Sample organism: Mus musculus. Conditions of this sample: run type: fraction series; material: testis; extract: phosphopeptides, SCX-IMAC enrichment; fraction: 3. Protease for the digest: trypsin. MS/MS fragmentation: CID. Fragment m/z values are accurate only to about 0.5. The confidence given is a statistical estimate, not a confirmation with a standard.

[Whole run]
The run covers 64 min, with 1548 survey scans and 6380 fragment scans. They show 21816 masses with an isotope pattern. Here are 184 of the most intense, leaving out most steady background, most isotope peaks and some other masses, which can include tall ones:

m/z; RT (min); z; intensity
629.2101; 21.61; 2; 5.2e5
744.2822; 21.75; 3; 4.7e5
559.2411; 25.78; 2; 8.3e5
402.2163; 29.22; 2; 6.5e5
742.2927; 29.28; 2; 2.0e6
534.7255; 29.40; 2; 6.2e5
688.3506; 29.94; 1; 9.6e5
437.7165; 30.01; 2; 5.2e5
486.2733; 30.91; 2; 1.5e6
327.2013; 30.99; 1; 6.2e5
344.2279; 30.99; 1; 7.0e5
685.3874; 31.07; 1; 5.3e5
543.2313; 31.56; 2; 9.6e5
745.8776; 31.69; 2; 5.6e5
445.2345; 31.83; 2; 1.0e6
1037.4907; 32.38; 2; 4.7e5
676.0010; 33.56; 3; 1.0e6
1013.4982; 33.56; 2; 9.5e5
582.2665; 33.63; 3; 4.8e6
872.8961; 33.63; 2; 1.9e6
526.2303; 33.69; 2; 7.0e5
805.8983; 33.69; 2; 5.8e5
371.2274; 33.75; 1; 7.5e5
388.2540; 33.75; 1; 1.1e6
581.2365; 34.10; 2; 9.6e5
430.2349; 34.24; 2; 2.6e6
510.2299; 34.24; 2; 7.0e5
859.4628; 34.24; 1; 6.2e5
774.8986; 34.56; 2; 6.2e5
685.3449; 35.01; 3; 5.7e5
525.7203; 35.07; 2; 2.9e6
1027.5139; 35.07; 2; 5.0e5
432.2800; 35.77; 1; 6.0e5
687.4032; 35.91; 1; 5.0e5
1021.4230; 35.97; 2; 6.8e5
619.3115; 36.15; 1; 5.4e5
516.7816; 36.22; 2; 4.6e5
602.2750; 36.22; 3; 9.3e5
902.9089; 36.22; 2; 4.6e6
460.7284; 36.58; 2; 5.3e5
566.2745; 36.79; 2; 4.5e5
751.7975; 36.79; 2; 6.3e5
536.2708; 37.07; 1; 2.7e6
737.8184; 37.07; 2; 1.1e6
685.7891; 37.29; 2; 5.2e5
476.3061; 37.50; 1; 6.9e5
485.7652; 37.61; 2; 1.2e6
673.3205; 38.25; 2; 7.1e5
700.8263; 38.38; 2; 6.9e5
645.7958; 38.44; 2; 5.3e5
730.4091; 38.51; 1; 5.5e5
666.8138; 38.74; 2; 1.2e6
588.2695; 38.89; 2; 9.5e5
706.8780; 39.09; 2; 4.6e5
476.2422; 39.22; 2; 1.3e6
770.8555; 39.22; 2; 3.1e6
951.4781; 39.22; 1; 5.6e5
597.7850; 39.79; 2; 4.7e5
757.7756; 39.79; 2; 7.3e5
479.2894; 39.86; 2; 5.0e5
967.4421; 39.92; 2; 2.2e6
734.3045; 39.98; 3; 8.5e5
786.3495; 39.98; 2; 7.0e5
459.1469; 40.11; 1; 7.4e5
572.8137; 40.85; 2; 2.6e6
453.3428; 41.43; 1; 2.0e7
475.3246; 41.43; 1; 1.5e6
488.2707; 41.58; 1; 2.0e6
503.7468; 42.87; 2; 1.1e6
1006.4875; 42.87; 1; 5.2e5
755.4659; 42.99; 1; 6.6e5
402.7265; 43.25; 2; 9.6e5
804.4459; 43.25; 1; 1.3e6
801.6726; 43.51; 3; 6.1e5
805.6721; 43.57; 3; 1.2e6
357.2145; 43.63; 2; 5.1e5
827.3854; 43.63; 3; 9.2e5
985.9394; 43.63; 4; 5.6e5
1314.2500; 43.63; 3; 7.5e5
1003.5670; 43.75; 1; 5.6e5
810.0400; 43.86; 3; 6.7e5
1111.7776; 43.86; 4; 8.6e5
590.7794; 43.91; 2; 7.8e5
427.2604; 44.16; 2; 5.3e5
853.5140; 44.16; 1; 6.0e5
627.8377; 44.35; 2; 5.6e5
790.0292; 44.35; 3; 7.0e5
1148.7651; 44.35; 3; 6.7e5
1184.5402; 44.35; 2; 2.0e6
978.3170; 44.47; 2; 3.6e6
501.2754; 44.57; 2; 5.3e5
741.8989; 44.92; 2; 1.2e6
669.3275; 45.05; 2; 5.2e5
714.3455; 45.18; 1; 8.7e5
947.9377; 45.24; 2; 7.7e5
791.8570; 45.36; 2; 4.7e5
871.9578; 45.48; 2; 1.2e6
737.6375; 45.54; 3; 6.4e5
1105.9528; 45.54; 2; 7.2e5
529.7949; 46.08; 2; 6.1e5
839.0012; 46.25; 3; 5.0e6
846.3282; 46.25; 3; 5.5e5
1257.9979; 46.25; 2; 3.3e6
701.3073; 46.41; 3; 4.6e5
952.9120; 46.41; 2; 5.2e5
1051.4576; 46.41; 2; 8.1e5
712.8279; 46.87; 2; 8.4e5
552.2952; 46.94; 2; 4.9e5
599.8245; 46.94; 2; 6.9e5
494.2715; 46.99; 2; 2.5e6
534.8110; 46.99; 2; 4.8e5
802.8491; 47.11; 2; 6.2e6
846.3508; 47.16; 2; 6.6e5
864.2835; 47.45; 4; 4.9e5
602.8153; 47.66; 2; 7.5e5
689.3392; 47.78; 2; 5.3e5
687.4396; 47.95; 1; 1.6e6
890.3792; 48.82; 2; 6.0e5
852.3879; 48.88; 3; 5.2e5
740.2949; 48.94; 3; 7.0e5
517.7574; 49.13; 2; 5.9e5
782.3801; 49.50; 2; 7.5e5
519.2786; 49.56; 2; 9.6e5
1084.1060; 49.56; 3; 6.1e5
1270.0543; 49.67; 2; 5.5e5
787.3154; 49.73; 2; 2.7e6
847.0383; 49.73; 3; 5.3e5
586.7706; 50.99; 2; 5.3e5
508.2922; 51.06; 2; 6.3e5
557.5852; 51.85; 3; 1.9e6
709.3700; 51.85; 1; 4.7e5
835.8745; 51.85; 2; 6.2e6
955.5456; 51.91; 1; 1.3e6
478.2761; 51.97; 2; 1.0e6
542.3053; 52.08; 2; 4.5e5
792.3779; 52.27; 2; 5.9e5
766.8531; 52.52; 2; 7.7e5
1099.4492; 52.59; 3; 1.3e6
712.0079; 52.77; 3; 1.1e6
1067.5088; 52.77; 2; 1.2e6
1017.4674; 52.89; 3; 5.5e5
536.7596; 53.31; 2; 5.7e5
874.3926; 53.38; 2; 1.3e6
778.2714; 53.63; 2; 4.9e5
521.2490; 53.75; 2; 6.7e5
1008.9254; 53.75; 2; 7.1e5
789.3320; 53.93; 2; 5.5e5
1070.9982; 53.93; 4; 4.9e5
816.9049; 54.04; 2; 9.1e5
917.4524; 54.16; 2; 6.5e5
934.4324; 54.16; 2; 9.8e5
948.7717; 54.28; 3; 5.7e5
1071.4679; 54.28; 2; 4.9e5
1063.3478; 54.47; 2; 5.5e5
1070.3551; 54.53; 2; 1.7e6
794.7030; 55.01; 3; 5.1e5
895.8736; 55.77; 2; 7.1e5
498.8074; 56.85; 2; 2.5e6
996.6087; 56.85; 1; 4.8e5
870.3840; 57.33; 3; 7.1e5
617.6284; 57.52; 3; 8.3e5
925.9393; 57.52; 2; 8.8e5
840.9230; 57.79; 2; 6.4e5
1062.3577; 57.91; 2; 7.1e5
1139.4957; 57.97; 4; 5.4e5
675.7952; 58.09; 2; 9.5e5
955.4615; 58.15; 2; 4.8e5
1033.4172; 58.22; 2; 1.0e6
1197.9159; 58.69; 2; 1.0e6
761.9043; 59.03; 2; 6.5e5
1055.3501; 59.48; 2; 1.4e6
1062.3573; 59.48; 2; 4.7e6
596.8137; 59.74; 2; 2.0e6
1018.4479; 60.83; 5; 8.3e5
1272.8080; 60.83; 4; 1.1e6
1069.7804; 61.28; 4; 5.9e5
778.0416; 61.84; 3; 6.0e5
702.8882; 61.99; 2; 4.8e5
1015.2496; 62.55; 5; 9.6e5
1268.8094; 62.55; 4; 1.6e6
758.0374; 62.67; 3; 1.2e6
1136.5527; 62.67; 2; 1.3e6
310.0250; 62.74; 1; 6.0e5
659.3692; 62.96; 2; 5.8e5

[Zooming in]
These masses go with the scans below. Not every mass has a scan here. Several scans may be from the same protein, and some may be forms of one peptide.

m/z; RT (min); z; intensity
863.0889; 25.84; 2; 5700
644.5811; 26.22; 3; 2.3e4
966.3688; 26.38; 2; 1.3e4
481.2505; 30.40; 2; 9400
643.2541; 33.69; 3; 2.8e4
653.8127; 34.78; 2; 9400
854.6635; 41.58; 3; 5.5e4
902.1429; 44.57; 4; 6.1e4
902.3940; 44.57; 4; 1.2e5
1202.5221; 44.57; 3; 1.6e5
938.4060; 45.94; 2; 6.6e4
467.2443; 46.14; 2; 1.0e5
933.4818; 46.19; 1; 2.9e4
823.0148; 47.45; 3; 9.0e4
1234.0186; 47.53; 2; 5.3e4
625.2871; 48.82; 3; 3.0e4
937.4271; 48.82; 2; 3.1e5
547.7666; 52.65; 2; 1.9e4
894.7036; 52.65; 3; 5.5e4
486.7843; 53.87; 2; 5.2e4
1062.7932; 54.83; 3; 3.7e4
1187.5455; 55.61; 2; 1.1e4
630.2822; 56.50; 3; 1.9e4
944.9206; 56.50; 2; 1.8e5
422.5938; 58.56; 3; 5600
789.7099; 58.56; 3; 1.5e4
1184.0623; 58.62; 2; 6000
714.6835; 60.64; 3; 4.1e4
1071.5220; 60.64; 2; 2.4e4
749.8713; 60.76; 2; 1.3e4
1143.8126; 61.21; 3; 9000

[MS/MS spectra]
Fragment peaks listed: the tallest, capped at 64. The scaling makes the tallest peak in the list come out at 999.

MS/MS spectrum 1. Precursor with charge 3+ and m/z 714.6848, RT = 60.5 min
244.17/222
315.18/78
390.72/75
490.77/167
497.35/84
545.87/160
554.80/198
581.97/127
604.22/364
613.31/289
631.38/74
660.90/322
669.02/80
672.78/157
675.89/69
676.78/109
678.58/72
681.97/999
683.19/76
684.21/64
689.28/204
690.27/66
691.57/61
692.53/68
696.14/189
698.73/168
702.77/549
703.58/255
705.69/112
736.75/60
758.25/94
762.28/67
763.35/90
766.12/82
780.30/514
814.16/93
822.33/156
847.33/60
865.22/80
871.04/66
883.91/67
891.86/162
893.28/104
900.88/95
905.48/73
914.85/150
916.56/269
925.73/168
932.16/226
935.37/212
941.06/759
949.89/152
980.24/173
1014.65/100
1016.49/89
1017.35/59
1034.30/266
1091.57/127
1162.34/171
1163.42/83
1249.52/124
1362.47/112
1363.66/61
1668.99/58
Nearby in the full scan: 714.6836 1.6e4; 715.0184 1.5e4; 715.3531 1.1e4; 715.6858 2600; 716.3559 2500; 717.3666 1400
Putative peptide: YETSLLDLVQSLS[Phospho]PNSAPK (prob. 0.99)
Interpreted peaks: y2 244.17 | y3 315.18 | y6 613.31 | y7 780.30 | y7 2+ 390.72 | y8 893.28 | y9 980.24 | y9 2+ 490.77 | y10 2+ 554.80 | y11 2+ 604.22 | y12 2+ 660.90 | y17 2+ 925.73 | b7 822.33 | b8 935.37 | b9 1034.30 | b10 1162.34 | b10 2+ 581.97 | b11 1249.52 | b12 1362.47 | b14 2+ 814.16 | b15 2+ 871.04 | b16 2+ 914.85 | y7-H2O 762.28 | y7-NH3 763.35 | y10-H2O 2+ 545.87 | y17-H2O 2+ 916.56 | b6-H2O 689.28 | b9-H2O 1016.49 | b12-H2O 2+ 672.78 | b16-H3PO4 2+ 865.22 | b16-H2O 2+ 905.48 | b17-H3PO4 2+ 900.88 | b17-H2O 2+ or y18-H3PO4 2+ 941.06 | b17 2+ or b18-H3PO4 2+ 949.89 | b6-H2O isotope 690.27 | b9-H2O isotope 1017.35 | b10 isotope 1163.42 | b12 isotope 1363.66

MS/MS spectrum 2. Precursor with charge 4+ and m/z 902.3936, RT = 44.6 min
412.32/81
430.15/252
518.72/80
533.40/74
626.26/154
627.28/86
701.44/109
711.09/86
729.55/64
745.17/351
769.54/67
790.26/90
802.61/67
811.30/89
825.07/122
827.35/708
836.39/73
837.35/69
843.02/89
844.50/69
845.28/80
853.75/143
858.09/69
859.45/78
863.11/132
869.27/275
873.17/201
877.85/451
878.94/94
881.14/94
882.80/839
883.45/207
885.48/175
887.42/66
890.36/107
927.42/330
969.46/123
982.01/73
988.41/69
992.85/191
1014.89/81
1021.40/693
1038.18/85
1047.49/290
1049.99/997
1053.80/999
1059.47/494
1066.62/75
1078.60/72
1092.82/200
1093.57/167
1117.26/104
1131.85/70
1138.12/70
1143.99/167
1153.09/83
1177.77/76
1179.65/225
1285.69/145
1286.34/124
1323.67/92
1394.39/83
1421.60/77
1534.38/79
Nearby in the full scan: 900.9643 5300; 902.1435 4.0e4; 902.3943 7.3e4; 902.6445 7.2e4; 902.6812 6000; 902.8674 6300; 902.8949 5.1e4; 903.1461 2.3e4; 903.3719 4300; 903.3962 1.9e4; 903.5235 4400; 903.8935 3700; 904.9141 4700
Putative peptide: SAGDVPVTTSDAFATSGGMAEPGS[Phospho]PKAPVS[Phospho]PDSAQR via the M+1 peak (prob. 0.60); SAGDVPVTTSDAFATSGGMAEPGS[Phospho]PKAPVSPDS[Phospho]AQR via the M+1 peak (prob. 0.30)
Too few site-determining ions to place the modification firmly.
Interpreted peaks under the best match: y9 2+ 518.72 | y15 2+ 827.35 | y17 2+ 927.42 | y18 2+ 992.85 | y19 2+ 1021.40 | y20 2+ 1049.99 | y22 2+ 1143.99 | y23 2+ 1179.65 | y25 3+ 859.45 | y31 3+ 1059.47 | y32 3+ 1092.82 | b5 430.15 | b7 626.26 | b18 2+ 811.30 | b27 2+ 1285.69 | y13-H3PO4 2+ 701.44 | y16-H3PO4 2+ 843.02 | b18-H2O 2+ 802.61 | a10 887.42 | parent-H3PO4 4+ 877.85

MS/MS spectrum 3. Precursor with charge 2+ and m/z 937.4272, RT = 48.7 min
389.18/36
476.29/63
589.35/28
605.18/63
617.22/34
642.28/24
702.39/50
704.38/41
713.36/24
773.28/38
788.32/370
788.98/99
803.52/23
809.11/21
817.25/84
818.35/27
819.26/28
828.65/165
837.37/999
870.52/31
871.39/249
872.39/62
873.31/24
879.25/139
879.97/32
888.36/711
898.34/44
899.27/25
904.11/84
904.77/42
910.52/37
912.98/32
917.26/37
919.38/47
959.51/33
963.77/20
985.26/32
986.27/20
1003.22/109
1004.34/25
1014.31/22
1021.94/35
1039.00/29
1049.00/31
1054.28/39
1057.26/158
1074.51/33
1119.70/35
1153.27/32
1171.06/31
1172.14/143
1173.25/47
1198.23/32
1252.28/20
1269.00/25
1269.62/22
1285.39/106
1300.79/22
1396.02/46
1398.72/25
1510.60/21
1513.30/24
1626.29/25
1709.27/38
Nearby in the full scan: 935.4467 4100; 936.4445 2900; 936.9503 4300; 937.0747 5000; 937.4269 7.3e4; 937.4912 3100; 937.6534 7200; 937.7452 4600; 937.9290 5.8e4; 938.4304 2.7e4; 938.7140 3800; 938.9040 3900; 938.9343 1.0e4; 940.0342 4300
Putative peptide: AEPYQLDSVS[Phospho]VEDLTK (prob. 0.99)
Interpreted peaks: y4 476.29 | y5 605.18 | y6 704.38 | y7 871.39 | y9 1057.26 | y10 1172.14 | y11 1285.39 | y13 2+ 788.98 | y14 2+ 837.37 | b6 702.39 | b7 817.25 | b8 904.11 | b9 1003.22 | b11 1269.62 | b13 1513.30 | y7-H3PO4 773.28 | y9-H3PO4 959.51 | y10-H3PO4 1074.51 | y14-H3PO4 2+ 788.32 | b9-H2O 985.26 | b10-NH3 1153.27 | b11-NH3 1252.28 | y14-H2O 2+ or y14-NH3 2+ 828.65 | parent-H3PO4 2+ 888.36 | b7 isotope 818.35 | b9 isotope 1004.34 | y10 isotope 1173.25

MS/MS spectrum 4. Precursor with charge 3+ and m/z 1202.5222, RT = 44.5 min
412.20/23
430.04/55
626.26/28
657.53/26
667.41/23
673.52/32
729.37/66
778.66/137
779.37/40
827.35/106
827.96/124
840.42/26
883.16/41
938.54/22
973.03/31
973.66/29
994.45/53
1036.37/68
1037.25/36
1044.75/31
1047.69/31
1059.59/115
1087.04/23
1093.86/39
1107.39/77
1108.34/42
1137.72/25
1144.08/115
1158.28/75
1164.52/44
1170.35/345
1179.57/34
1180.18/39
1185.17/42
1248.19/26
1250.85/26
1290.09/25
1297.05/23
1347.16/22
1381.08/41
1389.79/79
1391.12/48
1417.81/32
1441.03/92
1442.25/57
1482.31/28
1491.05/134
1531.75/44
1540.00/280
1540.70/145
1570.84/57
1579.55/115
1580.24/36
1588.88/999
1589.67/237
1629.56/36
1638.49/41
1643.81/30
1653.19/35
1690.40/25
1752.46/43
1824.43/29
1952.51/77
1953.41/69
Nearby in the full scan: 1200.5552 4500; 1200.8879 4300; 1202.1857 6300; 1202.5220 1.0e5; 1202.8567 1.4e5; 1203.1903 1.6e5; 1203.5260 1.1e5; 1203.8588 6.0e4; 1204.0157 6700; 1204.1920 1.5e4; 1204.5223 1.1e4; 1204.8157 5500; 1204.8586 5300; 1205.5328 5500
Putative peptide: SAGDVPVTTSDAFATSGGMAEPGS[Phospho]PKAPVS[Phospho]PDSAQR (prob. 0.90); SAGDVPVTTSDAFATSGGMAEPGS[Phospho]PKAPVSPDS[Phospho]AQR (prob. 0.05)
Too few site-determining ions to place the modification firmly.
Interpreted peaks under the best match: y9 1036.37 | y10 1107.39 | y14 2+ 778.66 | y15 2+ 827.35 | y21 2+ 1093.86 | y22 2+ 1144.08 | y23 2+ 1179.57 | y30 2+ 1540.00 | y31 2+ 1588.88 | y31 3+ 1059.59 | b5 430.04 | b7 626.26 | y26-H3PO4 2+ 1297.05 | y28-H3PO4 2+ 1391.12 | y31-H2O 2+ 1579.55 | y29 2+ or y30-H3PO4 2+ 1491.05 | parent-H3PO4 3+ 1170.35 | y9 isotope 1037.25 | y10 isotope 1108.34

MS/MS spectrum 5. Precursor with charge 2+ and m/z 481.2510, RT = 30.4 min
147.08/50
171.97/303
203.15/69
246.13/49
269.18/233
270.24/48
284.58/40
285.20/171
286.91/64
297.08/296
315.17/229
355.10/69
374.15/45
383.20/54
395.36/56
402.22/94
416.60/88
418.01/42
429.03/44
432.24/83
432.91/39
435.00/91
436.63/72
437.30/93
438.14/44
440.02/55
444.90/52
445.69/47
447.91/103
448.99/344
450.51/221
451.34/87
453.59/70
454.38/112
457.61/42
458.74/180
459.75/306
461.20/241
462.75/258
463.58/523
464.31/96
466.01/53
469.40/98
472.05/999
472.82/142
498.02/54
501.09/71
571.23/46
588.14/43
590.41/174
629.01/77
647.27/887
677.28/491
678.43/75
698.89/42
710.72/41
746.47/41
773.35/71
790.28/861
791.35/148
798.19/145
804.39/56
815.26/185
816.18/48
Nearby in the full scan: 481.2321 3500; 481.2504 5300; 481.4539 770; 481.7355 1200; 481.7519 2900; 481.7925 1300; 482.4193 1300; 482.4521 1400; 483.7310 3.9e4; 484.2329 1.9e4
Putative peptide: [Carbamyl]-QLSESQVK (prob. 0.85)
Interpreted peaks: y1 147.08 | y2 246.13 | y3 374.15 | y4 461.20 | y5 590.41 | y6 677.28 | y7 790.28 | b1 171.97 | b2 285.20 | b4 501.09 | b5 588.14 | b7 815.26 | y7-NH3 773.35 | b3-NH3 355.10 | b5-NH3 571.23 | b7-NH3 798.19 | parent-H2O 2+ 472.05 | y6 isotope 678.43 | y7 isotope 791.35 | b7 isotope 816.18

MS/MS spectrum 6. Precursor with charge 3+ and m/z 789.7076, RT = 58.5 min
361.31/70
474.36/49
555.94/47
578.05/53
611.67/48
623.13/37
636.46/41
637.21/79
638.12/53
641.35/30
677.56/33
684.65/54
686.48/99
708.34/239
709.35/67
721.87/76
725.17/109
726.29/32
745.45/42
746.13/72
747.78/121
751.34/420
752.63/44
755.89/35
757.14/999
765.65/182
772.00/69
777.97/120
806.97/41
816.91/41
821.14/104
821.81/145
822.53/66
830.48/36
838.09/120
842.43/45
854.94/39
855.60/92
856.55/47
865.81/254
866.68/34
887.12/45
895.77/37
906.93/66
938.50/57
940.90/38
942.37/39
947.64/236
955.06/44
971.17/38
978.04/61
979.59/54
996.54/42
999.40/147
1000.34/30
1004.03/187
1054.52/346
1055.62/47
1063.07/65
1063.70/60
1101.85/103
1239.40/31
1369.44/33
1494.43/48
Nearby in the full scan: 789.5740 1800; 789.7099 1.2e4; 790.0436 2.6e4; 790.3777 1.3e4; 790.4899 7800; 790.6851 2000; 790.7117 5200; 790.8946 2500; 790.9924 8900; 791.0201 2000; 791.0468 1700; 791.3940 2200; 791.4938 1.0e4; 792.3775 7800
Putative peptide: [Acetyl]-AES[Phospho]PAFLSAKDEGSFAYLTIK (prob. 0.99)
Interpreted peaks: y3 361.31 | y4 474.36 | y5 637.21 | y6 708.34 | y7 855.60 | y8 942.37 | y9 999.40 | y12 2+ 686.48 | y13 2+ 721.87 | y14 2+ 765.65 | y18 2+ 979.59 | y19 2+ 1063.07 | b5 578.05 | b6 725.17 | b7 838.09 | b11 1239.40 | b12 2+ 684.65 | b15 2+ 830.48 | b16 2+ 865.81 | b17 2+ 947.64 | b18 2+ 1004.03 | b19 2+ 1054.52 | b14-H2O 2+ 747.78 | b16-H3PO4 2+ 816.91 | b18-H3PO4 2+ 955.06 | b20-H2O 2+ 1101.85 | parent-H3PO4 3+ 757.14 | y6 isotope 709.35 | b6 isotope 726.29 | y7 isotope 856.55 | y9 isotope 1000.34

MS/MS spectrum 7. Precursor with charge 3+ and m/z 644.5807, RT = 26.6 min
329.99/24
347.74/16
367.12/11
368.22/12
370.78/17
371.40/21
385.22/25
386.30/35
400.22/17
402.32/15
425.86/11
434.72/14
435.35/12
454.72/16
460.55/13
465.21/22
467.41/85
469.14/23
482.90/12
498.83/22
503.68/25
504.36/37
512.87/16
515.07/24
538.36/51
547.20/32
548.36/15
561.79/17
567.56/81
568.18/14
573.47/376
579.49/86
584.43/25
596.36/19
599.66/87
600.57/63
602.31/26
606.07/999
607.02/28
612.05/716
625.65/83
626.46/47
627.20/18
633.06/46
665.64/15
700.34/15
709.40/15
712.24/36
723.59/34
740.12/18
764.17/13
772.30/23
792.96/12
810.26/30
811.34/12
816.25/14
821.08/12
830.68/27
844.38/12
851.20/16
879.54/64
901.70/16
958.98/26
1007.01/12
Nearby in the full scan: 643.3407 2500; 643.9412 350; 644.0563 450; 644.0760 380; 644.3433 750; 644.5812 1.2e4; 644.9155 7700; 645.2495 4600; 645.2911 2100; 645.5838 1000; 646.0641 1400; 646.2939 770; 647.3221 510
Putative peptide: SSARLS[Phospho]QSS[Phospho]QDSS[Phospho]PVR (prob. 0.35); SSARLSQS[Phospho]S[Phospho]QDSS[Phospho]PVR (prob. 0.20); SSARLS[Phospho]QSSQDS[Phospho]S[Phospho]PVR (prob. 0.05); S[Phospho]SARLSQSS[Phospho]QDSS[Phospho]PVR (prob. 0.05)
Too few site-determining ions to place the modification firmly.
Interpreted peaks under the best match: y3 371.40 | y4 538.36 | b7 810.26 | b4-NH3 385.22 | b6-H3PO4 584.43 | y10 2+ or y5 625.65 | parent-H3PO4 3+ 612.05 | b7 isotope 811.34

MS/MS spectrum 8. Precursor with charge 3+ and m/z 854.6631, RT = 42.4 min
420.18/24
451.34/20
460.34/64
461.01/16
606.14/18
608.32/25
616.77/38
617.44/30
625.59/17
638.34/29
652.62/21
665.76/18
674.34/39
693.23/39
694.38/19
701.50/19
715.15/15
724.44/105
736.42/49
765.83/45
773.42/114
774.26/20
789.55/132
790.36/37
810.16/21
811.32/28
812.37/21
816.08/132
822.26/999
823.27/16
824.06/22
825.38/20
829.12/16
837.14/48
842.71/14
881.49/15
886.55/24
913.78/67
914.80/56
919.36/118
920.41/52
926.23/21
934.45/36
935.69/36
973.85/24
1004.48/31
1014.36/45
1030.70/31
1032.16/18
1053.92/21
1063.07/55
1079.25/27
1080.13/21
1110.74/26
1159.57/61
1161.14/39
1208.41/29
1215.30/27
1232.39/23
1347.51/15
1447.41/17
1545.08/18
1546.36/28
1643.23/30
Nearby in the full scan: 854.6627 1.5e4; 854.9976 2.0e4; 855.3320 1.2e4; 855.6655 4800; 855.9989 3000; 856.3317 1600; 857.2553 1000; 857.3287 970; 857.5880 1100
Putative peptide: LRADS[Phospho]IS[Phospho]EEADS[Phospho]EPESSVLC[Carbamidomethyl]K (prob. 0.90)
Interpreted peaks: y3 420.18 | y6 693.23 | y8 919.36 | y13 2+ 765.83 | y15 2+ 913.78 | y17 2+ 1053.92 | b10 1232.39 | b11 2+ 674.34 | b20 2+ 1208.41 | b6-H3PO4 638.34 | b8-H2O 1014.36 | b13-H3PO4 2+ 773.42 | b15-H2O 2+ 926.23 | b17-H3PO4 2+ 973.85 | b19-H3PO4 2+ 1079.25 | b20-H3PO4 2+ 1159.57 | y6 isotope 694.38 | y8 isotope 920.41

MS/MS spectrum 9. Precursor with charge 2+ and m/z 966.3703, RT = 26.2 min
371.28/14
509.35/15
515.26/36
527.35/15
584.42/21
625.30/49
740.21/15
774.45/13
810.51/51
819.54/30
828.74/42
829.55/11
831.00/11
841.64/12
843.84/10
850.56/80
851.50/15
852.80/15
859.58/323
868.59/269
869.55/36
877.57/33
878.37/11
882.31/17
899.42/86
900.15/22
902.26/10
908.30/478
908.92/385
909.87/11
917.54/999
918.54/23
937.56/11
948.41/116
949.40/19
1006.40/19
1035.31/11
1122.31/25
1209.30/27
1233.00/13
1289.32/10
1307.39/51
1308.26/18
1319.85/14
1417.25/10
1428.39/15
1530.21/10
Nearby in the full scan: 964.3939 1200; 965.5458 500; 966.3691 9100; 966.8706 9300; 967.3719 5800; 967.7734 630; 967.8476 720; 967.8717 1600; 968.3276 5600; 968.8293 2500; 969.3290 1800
Putative peptide: SSARLS[Phospho]QSS[Phospho]QDSS[Phospho]PVR (prob. 0.75); SSARLS[Phospho]QSS[Phospho]QDS[Phospho]SPVR (prob. 0.10); SSARLS[Phospho]QS[Phospho]SQDSS[Phospho]PVR (prob. 0.05)
Too few site-determining ions to place the modification firmly.
Interpreted peaks under the best match: y5 625.30 | y7 868.59 | y9 1122.31 | b5 515.26 | b7 810.51 | b11 1307.39 | y5-H3PO4 527.35 | y7-H2O 850.56 | b6-H3PO4 584.42 | b11-H3PO4 1209.30 | parent-H3PO4 2+ 917.54 | y7-H2O isotope 851.50 | y7 isotope 869.55 | b11 isotope 1308.26

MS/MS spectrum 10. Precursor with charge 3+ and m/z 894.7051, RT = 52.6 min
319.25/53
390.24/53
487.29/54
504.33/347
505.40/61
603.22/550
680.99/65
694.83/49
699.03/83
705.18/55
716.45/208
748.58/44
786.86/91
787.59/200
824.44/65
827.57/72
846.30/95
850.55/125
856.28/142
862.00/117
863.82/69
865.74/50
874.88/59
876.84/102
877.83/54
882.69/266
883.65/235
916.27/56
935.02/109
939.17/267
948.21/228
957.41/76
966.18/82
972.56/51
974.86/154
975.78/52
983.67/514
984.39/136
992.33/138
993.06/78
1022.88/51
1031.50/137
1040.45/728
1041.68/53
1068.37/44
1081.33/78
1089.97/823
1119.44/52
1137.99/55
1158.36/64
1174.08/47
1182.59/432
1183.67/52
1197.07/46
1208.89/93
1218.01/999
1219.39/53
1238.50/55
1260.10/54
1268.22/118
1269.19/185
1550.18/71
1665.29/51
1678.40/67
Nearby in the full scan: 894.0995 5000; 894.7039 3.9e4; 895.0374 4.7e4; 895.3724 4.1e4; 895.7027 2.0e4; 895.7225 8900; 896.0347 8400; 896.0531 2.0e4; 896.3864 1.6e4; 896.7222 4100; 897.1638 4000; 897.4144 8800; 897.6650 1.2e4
Putative peptide: MSDS[Phospho]PTPC[Carbamidomethyl]SGSSFEDTEALVNAATK (prob. 0.70); MSDSPT[Phospho]PC[Carbamidomethyl]SGSSFEDTEALVNAATK (prob. 0.15); MS[Phospho]DSPTPC[Carbamidomethyl]SGSSFEDTEALVNAATK (prob. 0.10)
Too few site-determining ions to place the modification firmly.
Interpreted peaks under the best match: y3 319.25 | y4 390.24 | y5 504.33 | y6 603.22 | y7 716.45 | y8 787.59 | y13 2+ 705.18 | y14 2+ 748.58 | y17 2+ 863.82 | y19 2+ 992.33 | b6 699.03 | b17 2+ 948.21 | b19 2+ 1040.45 | b20 2+ 1089.97 | b22 2+ 1182.59 | b23 2+ 1218.01 | y5-NH3 487.29 | b15-H2O 2+ 824.44 | b16-H2O 2+ 874.88 | b18-H2O 2+ 974.86 | b19-H2O 2+ 1031.50 | b21-H2O 2+ 1137.99 | b23-H2O 2+ 1208.89 | b18-H3PO4 2+ or y18-H2O 2+ 935.02 | b18 2+ or y19-H2O 2+ 983.67 | parent-H3PO4 3+ 862.00 | y5 isotope 505.40

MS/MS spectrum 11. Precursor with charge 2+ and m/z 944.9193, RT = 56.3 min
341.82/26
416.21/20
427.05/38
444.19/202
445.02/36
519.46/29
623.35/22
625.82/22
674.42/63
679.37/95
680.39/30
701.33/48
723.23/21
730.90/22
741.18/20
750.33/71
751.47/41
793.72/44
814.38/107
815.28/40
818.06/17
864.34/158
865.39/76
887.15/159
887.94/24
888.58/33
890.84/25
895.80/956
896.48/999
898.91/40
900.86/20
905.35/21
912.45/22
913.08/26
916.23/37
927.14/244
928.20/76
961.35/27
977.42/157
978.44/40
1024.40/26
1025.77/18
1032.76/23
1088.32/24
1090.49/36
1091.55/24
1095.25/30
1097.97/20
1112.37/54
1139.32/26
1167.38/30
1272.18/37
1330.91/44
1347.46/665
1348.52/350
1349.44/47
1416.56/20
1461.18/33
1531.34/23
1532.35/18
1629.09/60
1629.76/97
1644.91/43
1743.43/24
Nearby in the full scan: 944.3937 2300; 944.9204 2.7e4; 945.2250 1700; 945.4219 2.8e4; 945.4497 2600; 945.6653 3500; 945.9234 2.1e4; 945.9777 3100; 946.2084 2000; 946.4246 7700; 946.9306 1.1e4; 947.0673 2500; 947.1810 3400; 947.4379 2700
Putative peptide: GFGS[Phospho]LPC[Carbamidomethyl]ILNAC[Carbamidomethyl]SGDIK (prob. 0.99)
Interpreted peaks: y5 519.46 | y6 679.37 | y7 750.33 | y8 864.34 | y9 977.42 | y10 1090.49 | y11 2+ 625.82 | y12 1347.46 | y12 2+ 674.42 | y13 2+ 730.90 | b8 912.45 | b10 1139.32 | b15 1629.76 | b5-H3PO4 444.19 | b7-H3PO4 701.33 | b11-H3PO4 1112.37 | b14-H3PO4 1416.56 | b16-H3PO4 1644.91 | b8-H3PO4 or y14 2+ 814.38 | parent-H3PO4 2+ 895.80 | b5-H3PO4 isotope 445.02 | y6 isotope 680.39 | y7 isotope 751.47 | y8 isotope 865.39 | y9 isotope 978.44 | y10 isotope 1091.55 | y12 isotope 1348.52

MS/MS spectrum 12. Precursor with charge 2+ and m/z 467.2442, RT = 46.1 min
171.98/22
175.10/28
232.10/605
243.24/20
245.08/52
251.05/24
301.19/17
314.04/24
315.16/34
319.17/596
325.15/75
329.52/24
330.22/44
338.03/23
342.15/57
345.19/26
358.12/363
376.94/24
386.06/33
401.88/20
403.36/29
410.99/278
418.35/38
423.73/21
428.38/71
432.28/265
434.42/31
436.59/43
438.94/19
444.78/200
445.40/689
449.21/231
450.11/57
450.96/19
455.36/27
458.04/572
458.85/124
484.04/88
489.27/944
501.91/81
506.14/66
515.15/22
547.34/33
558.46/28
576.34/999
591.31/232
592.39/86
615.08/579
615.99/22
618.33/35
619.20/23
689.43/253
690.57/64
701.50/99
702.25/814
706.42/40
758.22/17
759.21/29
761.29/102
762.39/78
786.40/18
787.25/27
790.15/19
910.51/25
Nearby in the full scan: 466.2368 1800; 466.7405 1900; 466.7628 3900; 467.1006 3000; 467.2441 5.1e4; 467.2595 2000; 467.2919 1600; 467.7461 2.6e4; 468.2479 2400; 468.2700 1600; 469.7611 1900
Putative peptide: [Acetyl]-AMISGLSGR (prob. 0.98)
Interpreted peaks: y1 175.10 | y2 232.10 | y3 319.17 | y4 432.28 | y5 489.27 | y6 576.34 | y7 689.43 | y7 2+ 345.19 | y8 2+ 410.99 | b2 245.08 | b3 358.12 | b4 445.40 | b6 615.08 | b7 702.25 | b8 759.21 | y3-H2O 301.19 | b5-H2O 484.04 | a3 330.22 | parent-H2O 2+ 458.04 | b6 isotope 615.99 | y7 isotope 690.57

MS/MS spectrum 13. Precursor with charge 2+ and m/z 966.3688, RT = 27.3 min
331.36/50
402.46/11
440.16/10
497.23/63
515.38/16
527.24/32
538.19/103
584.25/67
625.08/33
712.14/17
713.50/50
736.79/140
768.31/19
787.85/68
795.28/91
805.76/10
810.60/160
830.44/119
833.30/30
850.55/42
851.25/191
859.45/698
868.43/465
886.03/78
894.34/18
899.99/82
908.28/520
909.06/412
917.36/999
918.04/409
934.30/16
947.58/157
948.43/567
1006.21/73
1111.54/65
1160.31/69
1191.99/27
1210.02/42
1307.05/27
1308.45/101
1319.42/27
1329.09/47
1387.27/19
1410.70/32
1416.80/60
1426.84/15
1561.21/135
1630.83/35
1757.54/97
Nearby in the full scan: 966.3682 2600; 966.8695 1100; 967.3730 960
Putative peptide: SSARLS[Phospho]QSS[Phospho]QDSS[Phospho]PVR (prob. 0.35); SSARLS[Phospho]QS[Phospho]SQDSS[Phospho]PVR (prob. 0.30); SSARLSQS[Phospho]S[Phospho]QDSS[Phospho]PVR (prob. 0.05); SS[Phospho]ARLSQS[Phospho]SQDSS[Phospho]PVR (prob. 0.05)
Too few site-determining ions to place the modification firmly.
Interpreted peaks under the best match: y4 538.19 | y5 625.08 | y7 868.43 | b5 515.38 | b7 810.60 | b13 1561.21 | y4-H3PO4 440.16 | y5-H3PO4 527.24 | y7-NH3 851.25 | y11-H3PO4 1319.42 | y13-H3PO4 2+ 795.28 | b5-H2O 497.23 | b6-H3PO4 584.25 | b7-H3PO4 712.14 | b15-H3PO4 2+ or y14-H3PO4 2+ 830.44 | y14 or b15 1757.54 | parent-H3PO4 2+ 917.36

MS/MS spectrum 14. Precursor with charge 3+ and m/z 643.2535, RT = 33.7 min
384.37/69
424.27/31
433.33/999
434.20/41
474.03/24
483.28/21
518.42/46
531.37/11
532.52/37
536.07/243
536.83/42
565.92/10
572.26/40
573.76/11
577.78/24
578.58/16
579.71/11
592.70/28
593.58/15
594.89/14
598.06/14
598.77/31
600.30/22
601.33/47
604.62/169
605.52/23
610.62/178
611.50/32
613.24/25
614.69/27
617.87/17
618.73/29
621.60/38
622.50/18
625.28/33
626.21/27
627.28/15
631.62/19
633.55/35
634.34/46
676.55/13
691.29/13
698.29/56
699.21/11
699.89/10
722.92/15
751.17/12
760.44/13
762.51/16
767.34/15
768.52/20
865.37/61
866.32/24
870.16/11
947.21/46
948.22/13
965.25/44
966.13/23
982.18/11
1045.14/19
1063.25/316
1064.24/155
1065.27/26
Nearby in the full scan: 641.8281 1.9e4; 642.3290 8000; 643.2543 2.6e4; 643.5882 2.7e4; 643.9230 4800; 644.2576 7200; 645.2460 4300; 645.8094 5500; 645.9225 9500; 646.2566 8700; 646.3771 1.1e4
Putative peptide: TSS[Phospho]KESS[Phospho]PVPS[Phospho]PTLDR (prob. 0.40); TS[Phospho]SKESS[Phospho]PVPS[Phospho]PTLDR (prob. 0.25); T[Phospho]SSKESS[Phospho]PVPS[Phospho]PTLDR (prob. 0.15); TSSKES[Phospho]S[Phospho]PVPS[Phospho]PTLDR (prob. 0.10)
Too few site-determining ions to place the modification firmly.
Interpreted peaks under the best match: y5 601.33 | y6 768.52 | y7 865.37 | y7 2+ 433.33 | b5 613.24 | b9 1063.25 | parent-H3PO4 3+ 610.62 | b9 isotope 1064.24

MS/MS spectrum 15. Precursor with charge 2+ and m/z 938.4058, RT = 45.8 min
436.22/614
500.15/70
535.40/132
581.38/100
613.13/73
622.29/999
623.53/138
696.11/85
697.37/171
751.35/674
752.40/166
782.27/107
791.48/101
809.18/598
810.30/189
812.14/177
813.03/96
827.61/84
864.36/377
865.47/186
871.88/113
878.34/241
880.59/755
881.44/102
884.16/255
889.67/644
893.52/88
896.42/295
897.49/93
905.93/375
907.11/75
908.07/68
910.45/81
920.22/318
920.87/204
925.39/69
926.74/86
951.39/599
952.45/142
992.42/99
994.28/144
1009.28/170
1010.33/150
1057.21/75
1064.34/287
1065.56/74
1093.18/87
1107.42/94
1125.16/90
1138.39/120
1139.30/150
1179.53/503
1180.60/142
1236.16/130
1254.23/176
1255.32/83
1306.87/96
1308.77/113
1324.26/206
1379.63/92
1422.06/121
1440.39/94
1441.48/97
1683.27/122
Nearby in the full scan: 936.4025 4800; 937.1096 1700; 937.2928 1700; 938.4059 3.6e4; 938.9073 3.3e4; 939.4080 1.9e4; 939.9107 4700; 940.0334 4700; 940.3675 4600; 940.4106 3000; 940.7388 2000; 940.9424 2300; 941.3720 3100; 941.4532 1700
Putative peptide: LTS[Phospho]DAEDLSLESVC[Carbamidomethyl]TR (prob. 0.60); LT[Phospho]SDAEDLSLESVC[Carbamidomethyl]TR (prob. 0.35)
Too few site-determining ions to place the modification firmly.
Interpreted peaks under the best match: y3 436.22 | y4 535.40 | y5 622.29 | y6 751.35 | y7 864.36 | y8 951.39 | y9 1064.34 | y10 1179.53 | y11 1308.77 | y12 1379.63 | b6 697.37 | b7 812.14 | b8 925.39 | b13 1440.39 | y14-H3PO4 2+ 782.27 | b9-H2O 994.28 | b10-H2O 1107.42 | parent-H3PO4 2+ 889.67 | y6 isotope 752.40 | b7 isotope 813.03 | y7 isotope 865.47 | y8 isotope 952.45 | y10 isotope 1180.60 | b13 isotope 1441.48

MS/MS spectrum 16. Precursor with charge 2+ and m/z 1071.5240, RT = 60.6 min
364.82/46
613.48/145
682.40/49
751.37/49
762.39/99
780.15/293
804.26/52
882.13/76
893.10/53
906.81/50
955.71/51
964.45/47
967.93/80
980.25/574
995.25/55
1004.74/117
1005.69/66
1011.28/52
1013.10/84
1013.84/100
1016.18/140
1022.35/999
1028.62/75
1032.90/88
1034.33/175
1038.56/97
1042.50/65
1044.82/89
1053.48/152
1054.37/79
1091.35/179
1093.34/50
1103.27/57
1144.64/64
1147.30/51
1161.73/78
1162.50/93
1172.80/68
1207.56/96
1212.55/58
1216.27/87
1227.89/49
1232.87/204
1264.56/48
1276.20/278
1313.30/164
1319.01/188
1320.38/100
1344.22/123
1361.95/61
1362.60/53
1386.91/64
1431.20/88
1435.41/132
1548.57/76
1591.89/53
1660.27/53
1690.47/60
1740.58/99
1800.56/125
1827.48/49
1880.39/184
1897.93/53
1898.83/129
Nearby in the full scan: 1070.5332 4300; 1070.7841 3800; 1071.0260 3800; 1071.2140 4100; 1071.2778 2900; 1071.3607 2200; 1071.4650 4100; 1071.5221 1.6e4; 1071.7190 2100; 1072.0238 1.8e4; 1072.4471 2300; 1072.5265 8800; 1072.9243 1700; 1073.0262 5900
Same neutral mass as scan 1, in a different charge state and at about the same time. The peaks in common include that scan's b9, b10, b12, y7, y8 and y9.
Putative peptide: YETSLLDLVQSLS[Phospho]PNSAPK (prob. 0.98)
Interpreted peaks: y7 780.15 | y8 893.10 | y9 980.25 | y11 1207.56 | y12 1320.38 | y13 1435.41 | y14 1548.57 | b9 1034.33 | b10 1162.50 | b12 1362.60 | b15 1740.58 | b16 1827.48 | b17 1898.83 | y7-H3PO4 682.40 | y9-H3PO4 882.13 | y10-NH3 1091.35 | b7-H2O 804.26 | b9-H2O 1016.18 | b17-H3PO4 1800.56 | b18-H3PO4 1897.93 | parent-H3PO4 2+ 1022.35

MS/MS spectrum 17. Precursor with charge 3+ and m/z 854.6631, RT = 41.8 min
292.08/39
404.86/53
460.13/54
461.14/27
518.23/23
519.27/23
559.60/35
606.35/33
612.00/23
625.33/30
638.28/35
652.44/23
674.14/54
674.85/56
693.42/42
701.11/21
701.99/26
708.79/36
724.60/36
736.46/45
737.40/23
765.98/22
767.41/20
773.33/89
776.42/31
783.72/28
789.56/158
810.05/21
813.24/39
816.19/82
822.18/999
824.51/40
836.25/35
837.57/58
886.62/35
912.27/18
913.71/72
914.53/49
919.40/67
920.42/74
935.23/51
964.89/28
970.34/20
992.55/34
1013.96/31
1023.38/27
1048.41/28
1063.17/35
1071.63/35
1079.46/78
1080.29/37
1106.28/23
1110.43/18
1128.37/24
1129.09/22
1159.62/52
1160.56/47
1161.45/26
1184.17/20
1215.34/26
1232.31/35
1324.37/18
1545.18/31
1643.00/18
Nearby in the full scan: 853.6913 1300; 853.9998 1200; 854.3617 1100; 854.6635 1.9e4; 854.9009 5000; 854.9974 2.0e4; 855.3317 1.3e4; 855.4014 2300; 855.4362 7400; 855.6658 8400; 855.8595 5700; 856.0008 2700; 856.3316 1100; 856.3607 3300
Same precursor as scan 8. Shared peaks include that scan's b10, y6, y8 and y13 2+.
Putative peptide: LRADS[Phospho]IS[Phospho]EEADS[Phospho]EPESSVLC[Carbamidomethyl]K (prob. 0.75)
Interpreted peaks: y4 519.27 | y5 606.35 | y6 693.42 | y8 919.40 | y9 1048.41 | y13 2+ 765.98 | b6 736.46 | b10 1232.31 | b15 2+ 935.23 | b19 2+ 1128.37 | y12-H3PO4 2+ 652.44 | b6-H3PO4 638.28 | b11-H3PO4 2+ 625.33 | b12-H3PO4 2+ 708.79 | b13-H3PO4 2+ 773.33 | b15-H3PO4 2+ 886.62 | b19-H3PO4 2+ 1079.46 | b20-H3PO4 2+ 1159.62 | parent-H3PO4 3+ 822.18 | b6 isotope 737.40

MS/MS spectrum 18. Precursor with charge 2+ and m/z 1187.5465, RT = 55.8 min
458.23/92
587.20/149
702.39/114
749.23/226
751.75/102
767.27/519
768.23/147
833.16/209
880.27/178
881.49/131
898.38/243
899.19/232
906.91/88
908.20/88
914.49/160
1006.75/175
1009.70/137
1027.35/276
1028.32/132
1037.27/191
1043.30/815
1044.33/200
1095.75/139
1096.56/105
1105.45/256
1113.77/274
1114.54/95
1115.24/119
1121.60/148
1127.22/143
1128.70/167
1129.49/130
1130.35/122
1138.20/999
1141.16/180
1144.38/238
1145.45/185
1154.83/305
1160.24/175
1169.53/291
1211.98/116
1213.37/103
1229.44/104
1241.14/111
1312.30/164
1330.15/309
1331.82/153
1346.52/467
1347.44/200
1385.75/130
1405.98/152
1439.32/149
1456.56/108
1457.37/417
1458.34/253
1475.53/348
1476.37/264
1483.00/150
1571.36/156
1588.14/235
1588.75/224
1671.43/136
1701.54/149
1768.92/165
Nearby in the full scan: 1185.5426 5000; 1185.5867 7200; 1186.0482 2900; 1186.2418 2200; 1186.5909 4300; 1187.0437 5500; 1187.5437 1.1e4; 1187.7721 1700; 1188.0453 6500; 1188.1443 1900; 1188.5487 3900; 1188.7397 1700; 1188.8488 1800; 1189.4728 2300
Putative peptide: TLQDLTLIESDTPLMDSGS[Phospho]EK via the M+1 peak (prob. 0.55); TLQDLTLIESDTPLMDS[Phospho]GSEK via the M+1 peak (prob. 0.40)
Too few site-determining ions to place the modification firmly.
Interpreted peaks under the best match: y5 587.20 | y6 702.39 | y7 833.16 | y9 1043.30 | y10 1144.38 | y12 1346.52 | y13 1475.53 | y14 1588.75 | y15 1701.54 | b4 458.23 | b8 898.38 | b9 1027.35 | b11 1229.44 | b7-H2O 767.27 | b16-H2O 1768.92 | parent-H3PO4 2+ 1138.20 | b9 isotope 1028.32 | y9 isotope 1044.33 | y10 isotope 1145.45 | y12 isotope 1347.44 | y13 isotope 1476.37

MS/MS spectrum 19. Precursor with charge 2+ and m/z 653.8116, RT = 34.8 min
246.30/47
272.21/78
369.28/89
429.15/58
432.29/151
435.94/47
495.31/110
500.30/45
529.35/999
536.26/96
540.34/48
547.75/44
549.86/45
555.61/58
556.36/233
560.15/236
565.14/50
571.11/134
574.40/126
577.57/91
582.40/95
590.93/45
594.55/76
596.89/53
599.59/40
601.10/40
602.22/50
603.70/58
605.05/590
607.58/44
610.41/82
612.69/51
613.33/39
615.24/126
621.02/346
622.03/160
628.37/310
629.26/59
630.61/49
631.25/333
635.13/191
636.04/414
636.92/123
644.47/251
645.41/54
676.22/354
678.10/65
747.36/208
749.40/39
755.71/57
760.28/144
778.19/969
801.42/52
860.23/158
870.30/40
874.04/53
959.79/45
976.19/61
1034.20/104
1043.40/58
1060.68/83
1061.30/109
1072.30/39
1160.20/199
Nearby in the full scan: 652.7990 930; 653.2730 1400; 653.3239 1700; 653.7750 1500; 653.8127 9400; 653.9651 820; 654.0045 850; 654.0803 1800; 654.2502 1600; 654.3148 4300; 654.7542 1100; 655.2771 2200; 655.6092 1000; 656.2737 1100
Putative peptide: [Acetyl]-TSSEIAM[Oxidation]PGEVK (prob. 0.99)
Interpreted peaks: y4 432.29 | y5 529.35 | y6 676.22 | y7 747.36 | y8 860.23 | y9 2+ 495.31 | y11 2+ 582.40 | b5 560.15 | b6 631.25 | b7 778.19 | b10 1061.30 | b11 1160.20 | b4-H2O 429.15 | b6-H2O 613.33 | b7-H2O 760.28 | b10-H2O 1043.40 | parent-H2O 2+ 644.47

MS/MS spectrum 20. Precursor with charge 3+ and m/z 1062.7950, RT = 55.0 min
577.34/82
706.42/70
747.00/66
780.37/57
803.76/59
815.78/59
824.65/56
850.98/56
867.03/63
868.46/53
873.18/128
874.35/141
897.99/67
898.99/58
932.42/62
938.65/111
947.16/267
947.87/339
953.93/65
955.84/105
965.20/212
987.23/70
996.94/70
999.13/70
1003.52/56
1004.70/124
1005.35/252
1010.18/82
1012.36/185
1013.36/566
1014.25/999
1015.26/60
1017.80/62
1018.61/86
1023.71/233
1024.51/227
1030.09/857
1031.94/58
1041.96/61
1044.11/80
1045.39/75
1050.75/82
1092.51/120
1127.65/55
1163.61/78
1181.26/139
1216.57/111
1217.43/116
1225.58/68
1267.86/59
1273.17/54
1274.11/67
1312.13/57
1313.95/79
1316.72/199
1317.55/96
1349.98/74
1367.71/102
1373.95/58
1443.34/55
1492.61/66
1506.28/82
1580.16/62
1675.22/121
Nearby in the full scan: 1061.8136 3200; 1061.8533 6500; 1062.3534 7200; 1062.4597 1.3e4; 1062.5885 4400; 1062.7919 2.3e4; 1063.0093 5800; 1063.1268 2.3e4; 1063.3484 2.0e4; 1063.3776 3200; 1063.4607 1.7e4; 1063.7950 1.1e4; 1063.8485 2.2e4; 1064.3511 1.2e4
Putative peptide: ASS[Phospho]DLSIASSEEDKLS[Phospho]QNAC[Carbamidomethyl]ILESVSER via the M+1 peak (prob. 0.20); AS[Phospho]SDLSIASSEEDKLS[Phospho]QNAC[Carbamidomethyl]ILESVSER via the M+1 peak (prob. 0.15); ASS[Phospho]DLSIASS[Phospho]EEDKLSQNAC[Carbamidomethyl]ILESVSER via the M+1 peak (prob. 0.15); AS[Phospho]SDLSIASS[Phospho]EEDKLSQNAC[Carbamidomethyl]ILESVSER via the M+1 peak (prob. 0.10)
Too few site-determining ions to place the modification firmly.
Interpreted peaks under the best match: y5 577.34 | y6 706.42 | y8 932.42 | y9 1092.51 | y10 1163.61 | y16 2+ 965.20 | y20 2+ 1181.26 | y21 2+ 1216.57 | y22 2+ 1273.17 | y23 2+ 1316.72 | y26 3+ 1010.18 | b18 2+ 1012.36 | b20 2+ 1127.65 | b27 2+ 1506.28 | y23-H3PO4 2+ 1267.86 | parent-H3PO4 3+ 1030.09

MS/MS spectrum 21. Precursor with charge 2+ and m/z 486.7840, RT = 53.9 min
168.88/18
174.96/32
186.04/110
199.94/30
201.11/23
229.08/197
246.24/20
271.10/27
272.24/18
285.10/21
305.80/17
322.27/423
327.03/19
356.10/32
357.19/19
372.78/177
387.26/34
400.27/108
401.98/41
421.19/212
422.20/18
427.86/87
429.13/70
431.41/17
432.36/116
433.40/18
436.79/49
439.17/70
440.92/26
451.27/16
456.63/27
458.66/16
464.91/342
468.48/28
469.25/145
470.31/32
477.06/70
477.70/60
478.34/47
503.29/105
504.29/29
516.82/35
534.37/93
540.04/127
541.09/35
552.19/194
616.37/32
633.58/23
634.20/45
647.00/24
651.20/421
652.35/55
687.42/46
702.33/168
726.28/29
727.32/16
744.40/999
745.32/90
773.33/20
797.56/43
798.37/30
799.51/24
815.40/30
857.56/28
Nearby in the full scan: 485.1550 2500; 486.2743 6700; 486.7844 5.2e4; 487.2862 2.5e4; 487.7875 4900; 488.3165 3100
Putative peptide: [Carbamyl]-GQPLLVFR (prob. 0.90)
Interpreted peaks: y1 174.96 | y2 322.27 | y3 421.19 | y4 534.37 | y6 744.40 | y6 2+ 372.78 | b2 229.08 | b4 439.17 | b5 552.19 | b6 651.20 | b6 isotope 652.35 | y6 isotope 745.32

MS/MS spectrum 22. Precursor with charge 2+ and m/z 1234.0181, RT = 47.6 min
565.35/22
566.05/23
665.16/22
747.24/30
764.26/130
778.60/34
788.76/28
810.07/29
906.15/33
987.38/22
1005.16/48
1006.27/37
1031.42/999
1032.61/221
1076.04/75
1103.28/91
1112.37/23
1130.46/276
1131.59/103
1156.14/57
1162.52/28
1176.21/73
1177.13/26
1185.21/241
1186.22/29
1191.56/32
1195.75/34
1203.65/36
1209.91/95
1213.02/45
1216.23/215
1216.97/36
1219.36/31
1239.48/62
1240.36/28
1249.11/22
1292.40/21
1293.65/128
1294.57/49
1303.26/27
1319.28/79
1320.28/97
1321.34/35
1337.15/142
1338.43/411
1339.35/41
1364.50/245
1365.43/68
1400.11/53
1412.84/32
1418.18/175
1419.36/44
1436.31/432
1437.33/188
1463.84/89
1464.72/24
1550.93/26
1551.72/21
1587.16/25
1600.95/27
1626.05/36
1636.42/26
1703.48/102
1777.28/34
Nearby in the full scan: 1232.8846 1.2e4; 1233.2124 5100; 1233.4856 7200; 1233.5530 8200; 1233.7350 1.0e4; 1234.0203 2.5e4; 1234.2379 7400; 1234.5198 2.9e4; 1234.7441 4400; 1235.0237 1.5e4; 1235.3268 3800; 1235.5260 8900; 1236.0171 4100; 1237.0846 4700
Putative peptide: DFS[Phospho]DEDQSVAYVPGISTEGNTR (prob. 0.75); DFSDEDQS[Phospho]VAYVPGISTEGNTR (prob. 0.15)
Too few site-determining ions to place the modification firmly.
Interpreted peaks under the best match: y7 764.26 | y10 1031.42 | y11 1130.46 | y12 1293.65 | y13 1364.50 | y14 1463.84 | b9 1103.28 | b11 1337.15 | b12 1436.31 | b15 1703.48 | y7-NH3 747.24 | y11-H2O 1112.37 | b8-H3PO4 906.15 | b9-H3PO4 1005.16 | b10-H2O 1156.14 | b11-H3PO4 1239.48 | b11-H2O 1319.28 | b11-NH3 1320.28 | b12-H3PO4 1338.43 | parent-H3PO4 2+ 1185.21 | b9-H3PO4 isotope 1006.27 | y10 isotope 1032.61 | y11 isotope 1131.59 | b11-H3PO4 isotope 1240.36 | y12 isotope 1294.57 | b11-NH3 isotope 1321.34 | b12-H3PO4 isotope 1339.35 | y13 isotope 1365.43 | b12 isotope 1437.33 | y14 isotope 1464.72

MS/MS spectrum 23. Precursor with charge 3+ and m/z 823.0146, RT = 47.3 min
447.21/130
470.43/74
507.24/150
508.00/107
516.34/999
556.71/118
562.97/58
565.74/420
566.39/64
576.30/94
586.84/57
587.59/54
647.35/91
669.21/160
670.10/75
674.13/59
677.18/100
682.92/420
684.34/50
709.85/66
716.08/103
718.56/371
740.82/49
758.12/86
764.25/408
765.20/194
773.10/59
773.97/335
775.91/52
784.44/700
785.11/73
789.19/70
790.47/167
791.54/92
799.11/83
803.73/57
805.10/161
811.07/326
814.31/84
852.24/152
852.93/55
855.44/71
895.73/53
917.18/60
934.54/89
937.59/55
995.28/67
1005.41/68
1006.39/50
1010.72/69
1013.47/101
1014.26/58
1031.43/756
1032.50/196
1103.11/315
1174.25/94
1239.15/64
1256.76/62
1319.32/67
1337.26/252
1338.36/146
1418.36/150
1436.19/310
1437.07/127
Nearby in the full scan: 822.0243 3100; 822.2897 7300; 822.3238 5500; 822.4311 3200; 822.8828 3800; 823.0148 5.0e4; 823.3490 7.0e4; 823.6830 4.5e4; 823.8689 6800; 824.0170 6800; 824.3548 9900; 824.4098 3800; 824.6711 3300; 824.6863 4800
Putative peptide: DFS[Phospho]DEDQSVAYVPGISTEGNTR (prob. 0.99)
Interpreted peaks: y4 447.21 | y5 576.30 | y6 677.18 | y7 764.25 | y9 934.54 | y10 1031.43 | y10 2+ 516.34 | y11 2+ 565.74 | y12 2+ 647.35 | y13 2+ 682.92 | y15 2+ 775.91 | b5 674.13 | b6 789.19 | b7 917.18 | b10 1174.25 | b11 1337.26 | b11 2+ 669.21 | b12 1436.19 | b12 2+ 718.56 | b15 2+ 852.24 | b16 2+ 895.73 | y10-H2O 1013.47 | y11-H2O 2+ 556.71 | b9-H3PO4 1005.41 | b11-H2O 1319.32 | b12-H2O 1418.36 | b12-H2O 2+ 709.85 | b13-H2O 2+ 758.12 | y20 2+ or b9 1103.11 | parent-H3PO4 3+ 790.47 | y7 isotope 765.20 | b9-H3PO4 isotope 1006.39 | y10 isotope 1032.50 | b11 isotope 1338.36 | b12 isotope 1437.07

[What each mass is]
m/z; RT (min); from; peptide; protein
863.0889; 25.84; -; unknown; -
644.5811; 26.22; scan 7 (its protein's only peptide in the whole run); SSARLS[Phospho]QSS[Phospho]QDSS[Phospho]PVR (only a guess); Kat7, if the peptide is right (rests on one peptide)
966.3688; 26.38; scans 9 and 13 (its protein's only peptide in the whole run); SSARLS[Phospho]QSS[Phospho]QDSS[Phospho]PVR (site uncertain); Kat7 (rests on one peptide)
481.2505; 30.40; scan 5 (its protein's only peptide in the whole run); [Carbamyl]-QLSESQVK; Ppp2ca (rests on one peptide)
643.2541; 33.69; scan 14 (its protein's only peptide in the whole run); TSS[Phospho]KESS[Phospho]PVPS[Phospho]PTLDR (site uncertain); Sptbn1 (rests on one peptide)
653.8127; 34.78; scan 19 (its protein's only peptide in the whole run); [Acetyl]-TSSEIAM[Oxidation]PGEVK; Aldh1a2 (rests on one peptide)
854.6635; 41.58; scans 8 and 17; LRADS[Phospho]IS[Phospho]EEADS[Phospho]EPESSVLC[Carbamidomethyl]K; Brwd1
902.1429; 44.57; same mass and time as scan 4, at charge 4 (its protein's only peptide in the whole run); SAGDVPVTTSDAFATSGGMAEPGS[Phospho]PKAPVS[Phospho]PDSAQR (site uncertain); Utf1 (rests on one peptide)
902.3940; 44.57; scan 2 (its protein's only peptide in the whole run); SAGDVPVTTSDAFATSGGMAEPGS[Phospho]PKAPVS[Phospho]PDSAQR via the M+1 peak (site uncertain); Utf1 (rests on one peptide)
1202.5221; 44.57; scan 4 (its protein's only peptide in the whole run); SAGDVPVTTSDAFATSGGMAEPGS[Phospho]PKAPVS[Phospho]PDSAQR (site uncertain); Utf1 (rests on one peptide)
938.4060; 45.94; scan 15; LTS[Phospho]DAEDLSLESVC[Carbamidomethyl]TR (site uncertain); Brwd1
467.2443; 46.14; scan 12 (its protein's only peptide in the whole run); [Acetyl]-AMISGLSGR; Mylk (rests on one peptide)
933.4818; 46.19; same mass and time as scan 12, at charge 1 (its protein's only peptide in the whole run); [Acetyl]-AMISGLSGR; Mylk (rests on one peptide)
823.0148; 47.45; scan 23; DFS[Phospho]DEDQSVAYVPGISTEGNTR; Kiaa1328
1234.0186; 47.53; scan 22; DFS[Phospho]DEDQSVAYVPGISTEGNTR (site uncertain); Kiaa1328
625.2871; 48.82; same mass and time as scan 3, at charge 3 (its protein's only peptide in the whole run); AEPYQLDSVS[Phospho]VEDLTK; Tex16 (rests on one peptide)
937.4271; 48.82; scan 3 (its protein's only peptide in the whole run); AEPYQLDSVS[Phospho]VEDLTK; Tex16 (rests on one peptide)
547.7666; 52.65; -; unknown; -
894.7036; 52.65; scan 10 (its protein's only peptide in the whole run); MSDS[Phospho]PTPC[Carbamidomethyl]SGSSFEDTEALVNAATK (site uncertain); Tacc2 (rests on one peptide)
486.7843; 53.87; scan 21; [Carbamyl]-GQPLLVFR; Phgdh
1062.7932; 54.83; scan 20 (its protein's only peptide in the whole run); ASS[Phospho]DLSIASSEEDKLS[Phospho]QNAC[Carbamidomethyl]ILESVSER via the M+1 peak (only a guess); Slk, if the peptide is right (rests on one peptide)
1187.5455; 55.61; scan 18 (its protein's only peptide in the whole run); TLQDLTLIESDTPLMDSGS[Phospho]EK via the M+1 peak (site uncertain); Tex16 (rests on one peptide)
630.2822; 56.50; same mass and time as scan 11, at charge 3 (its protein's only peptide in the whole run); GFGS[Phospho]LPC[Carbamidomethyl]ILNAC[Carbamidomethyl]SGDIK; Spire2 (rests on one peptide)
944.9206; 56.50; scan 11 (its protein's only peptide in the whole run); GFGS[Phospho]LPC[Carbamidomethyl]ILNAC[Carbamidomethyl]SGDIK; Spire2 (rests on one peptide)
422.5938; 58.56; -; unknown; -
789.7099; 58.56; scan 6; [Acetyl]-AES[Phospho]PAFLSAKDEGSFAYLTIK; Armt1
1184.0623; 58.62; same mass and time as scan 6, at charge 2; [Acetyl]-AES[Phospho]PAFLSAKDEGSFAYLTIK; Armt1
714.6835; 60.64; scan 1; YETSLLDLVQSLS[Phospho]PNSAPK; Kiaa1328
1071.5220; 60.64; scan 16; YETSLLDLVQSLS[Phospho]PNSAPK; Kiaa1328
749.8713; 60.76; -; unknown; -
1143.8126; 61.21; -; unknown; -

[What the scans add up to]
- Scans 1, 16, 22 and 23: 2 peptides of Protein hinderin (Kiaa1328, Q6NZK5). These scans cover residues 18-39 and 546-564 of its 612 residues.
- Scans 3 and 18: 2 peptides of Testis expressed gene 16 (Tex16, F6Z198). These scans cover residues 149-169 and 220-235 of its 1435 residues.
- Scans 8 and 15: 2 peptides of Bromodomain and WD repeat-containing protein 1 (Brwd1, Q921C3). These scans cover residues 1778-1798 and 1925-1940 of its 2304 residues. Scan 17 may belong here too.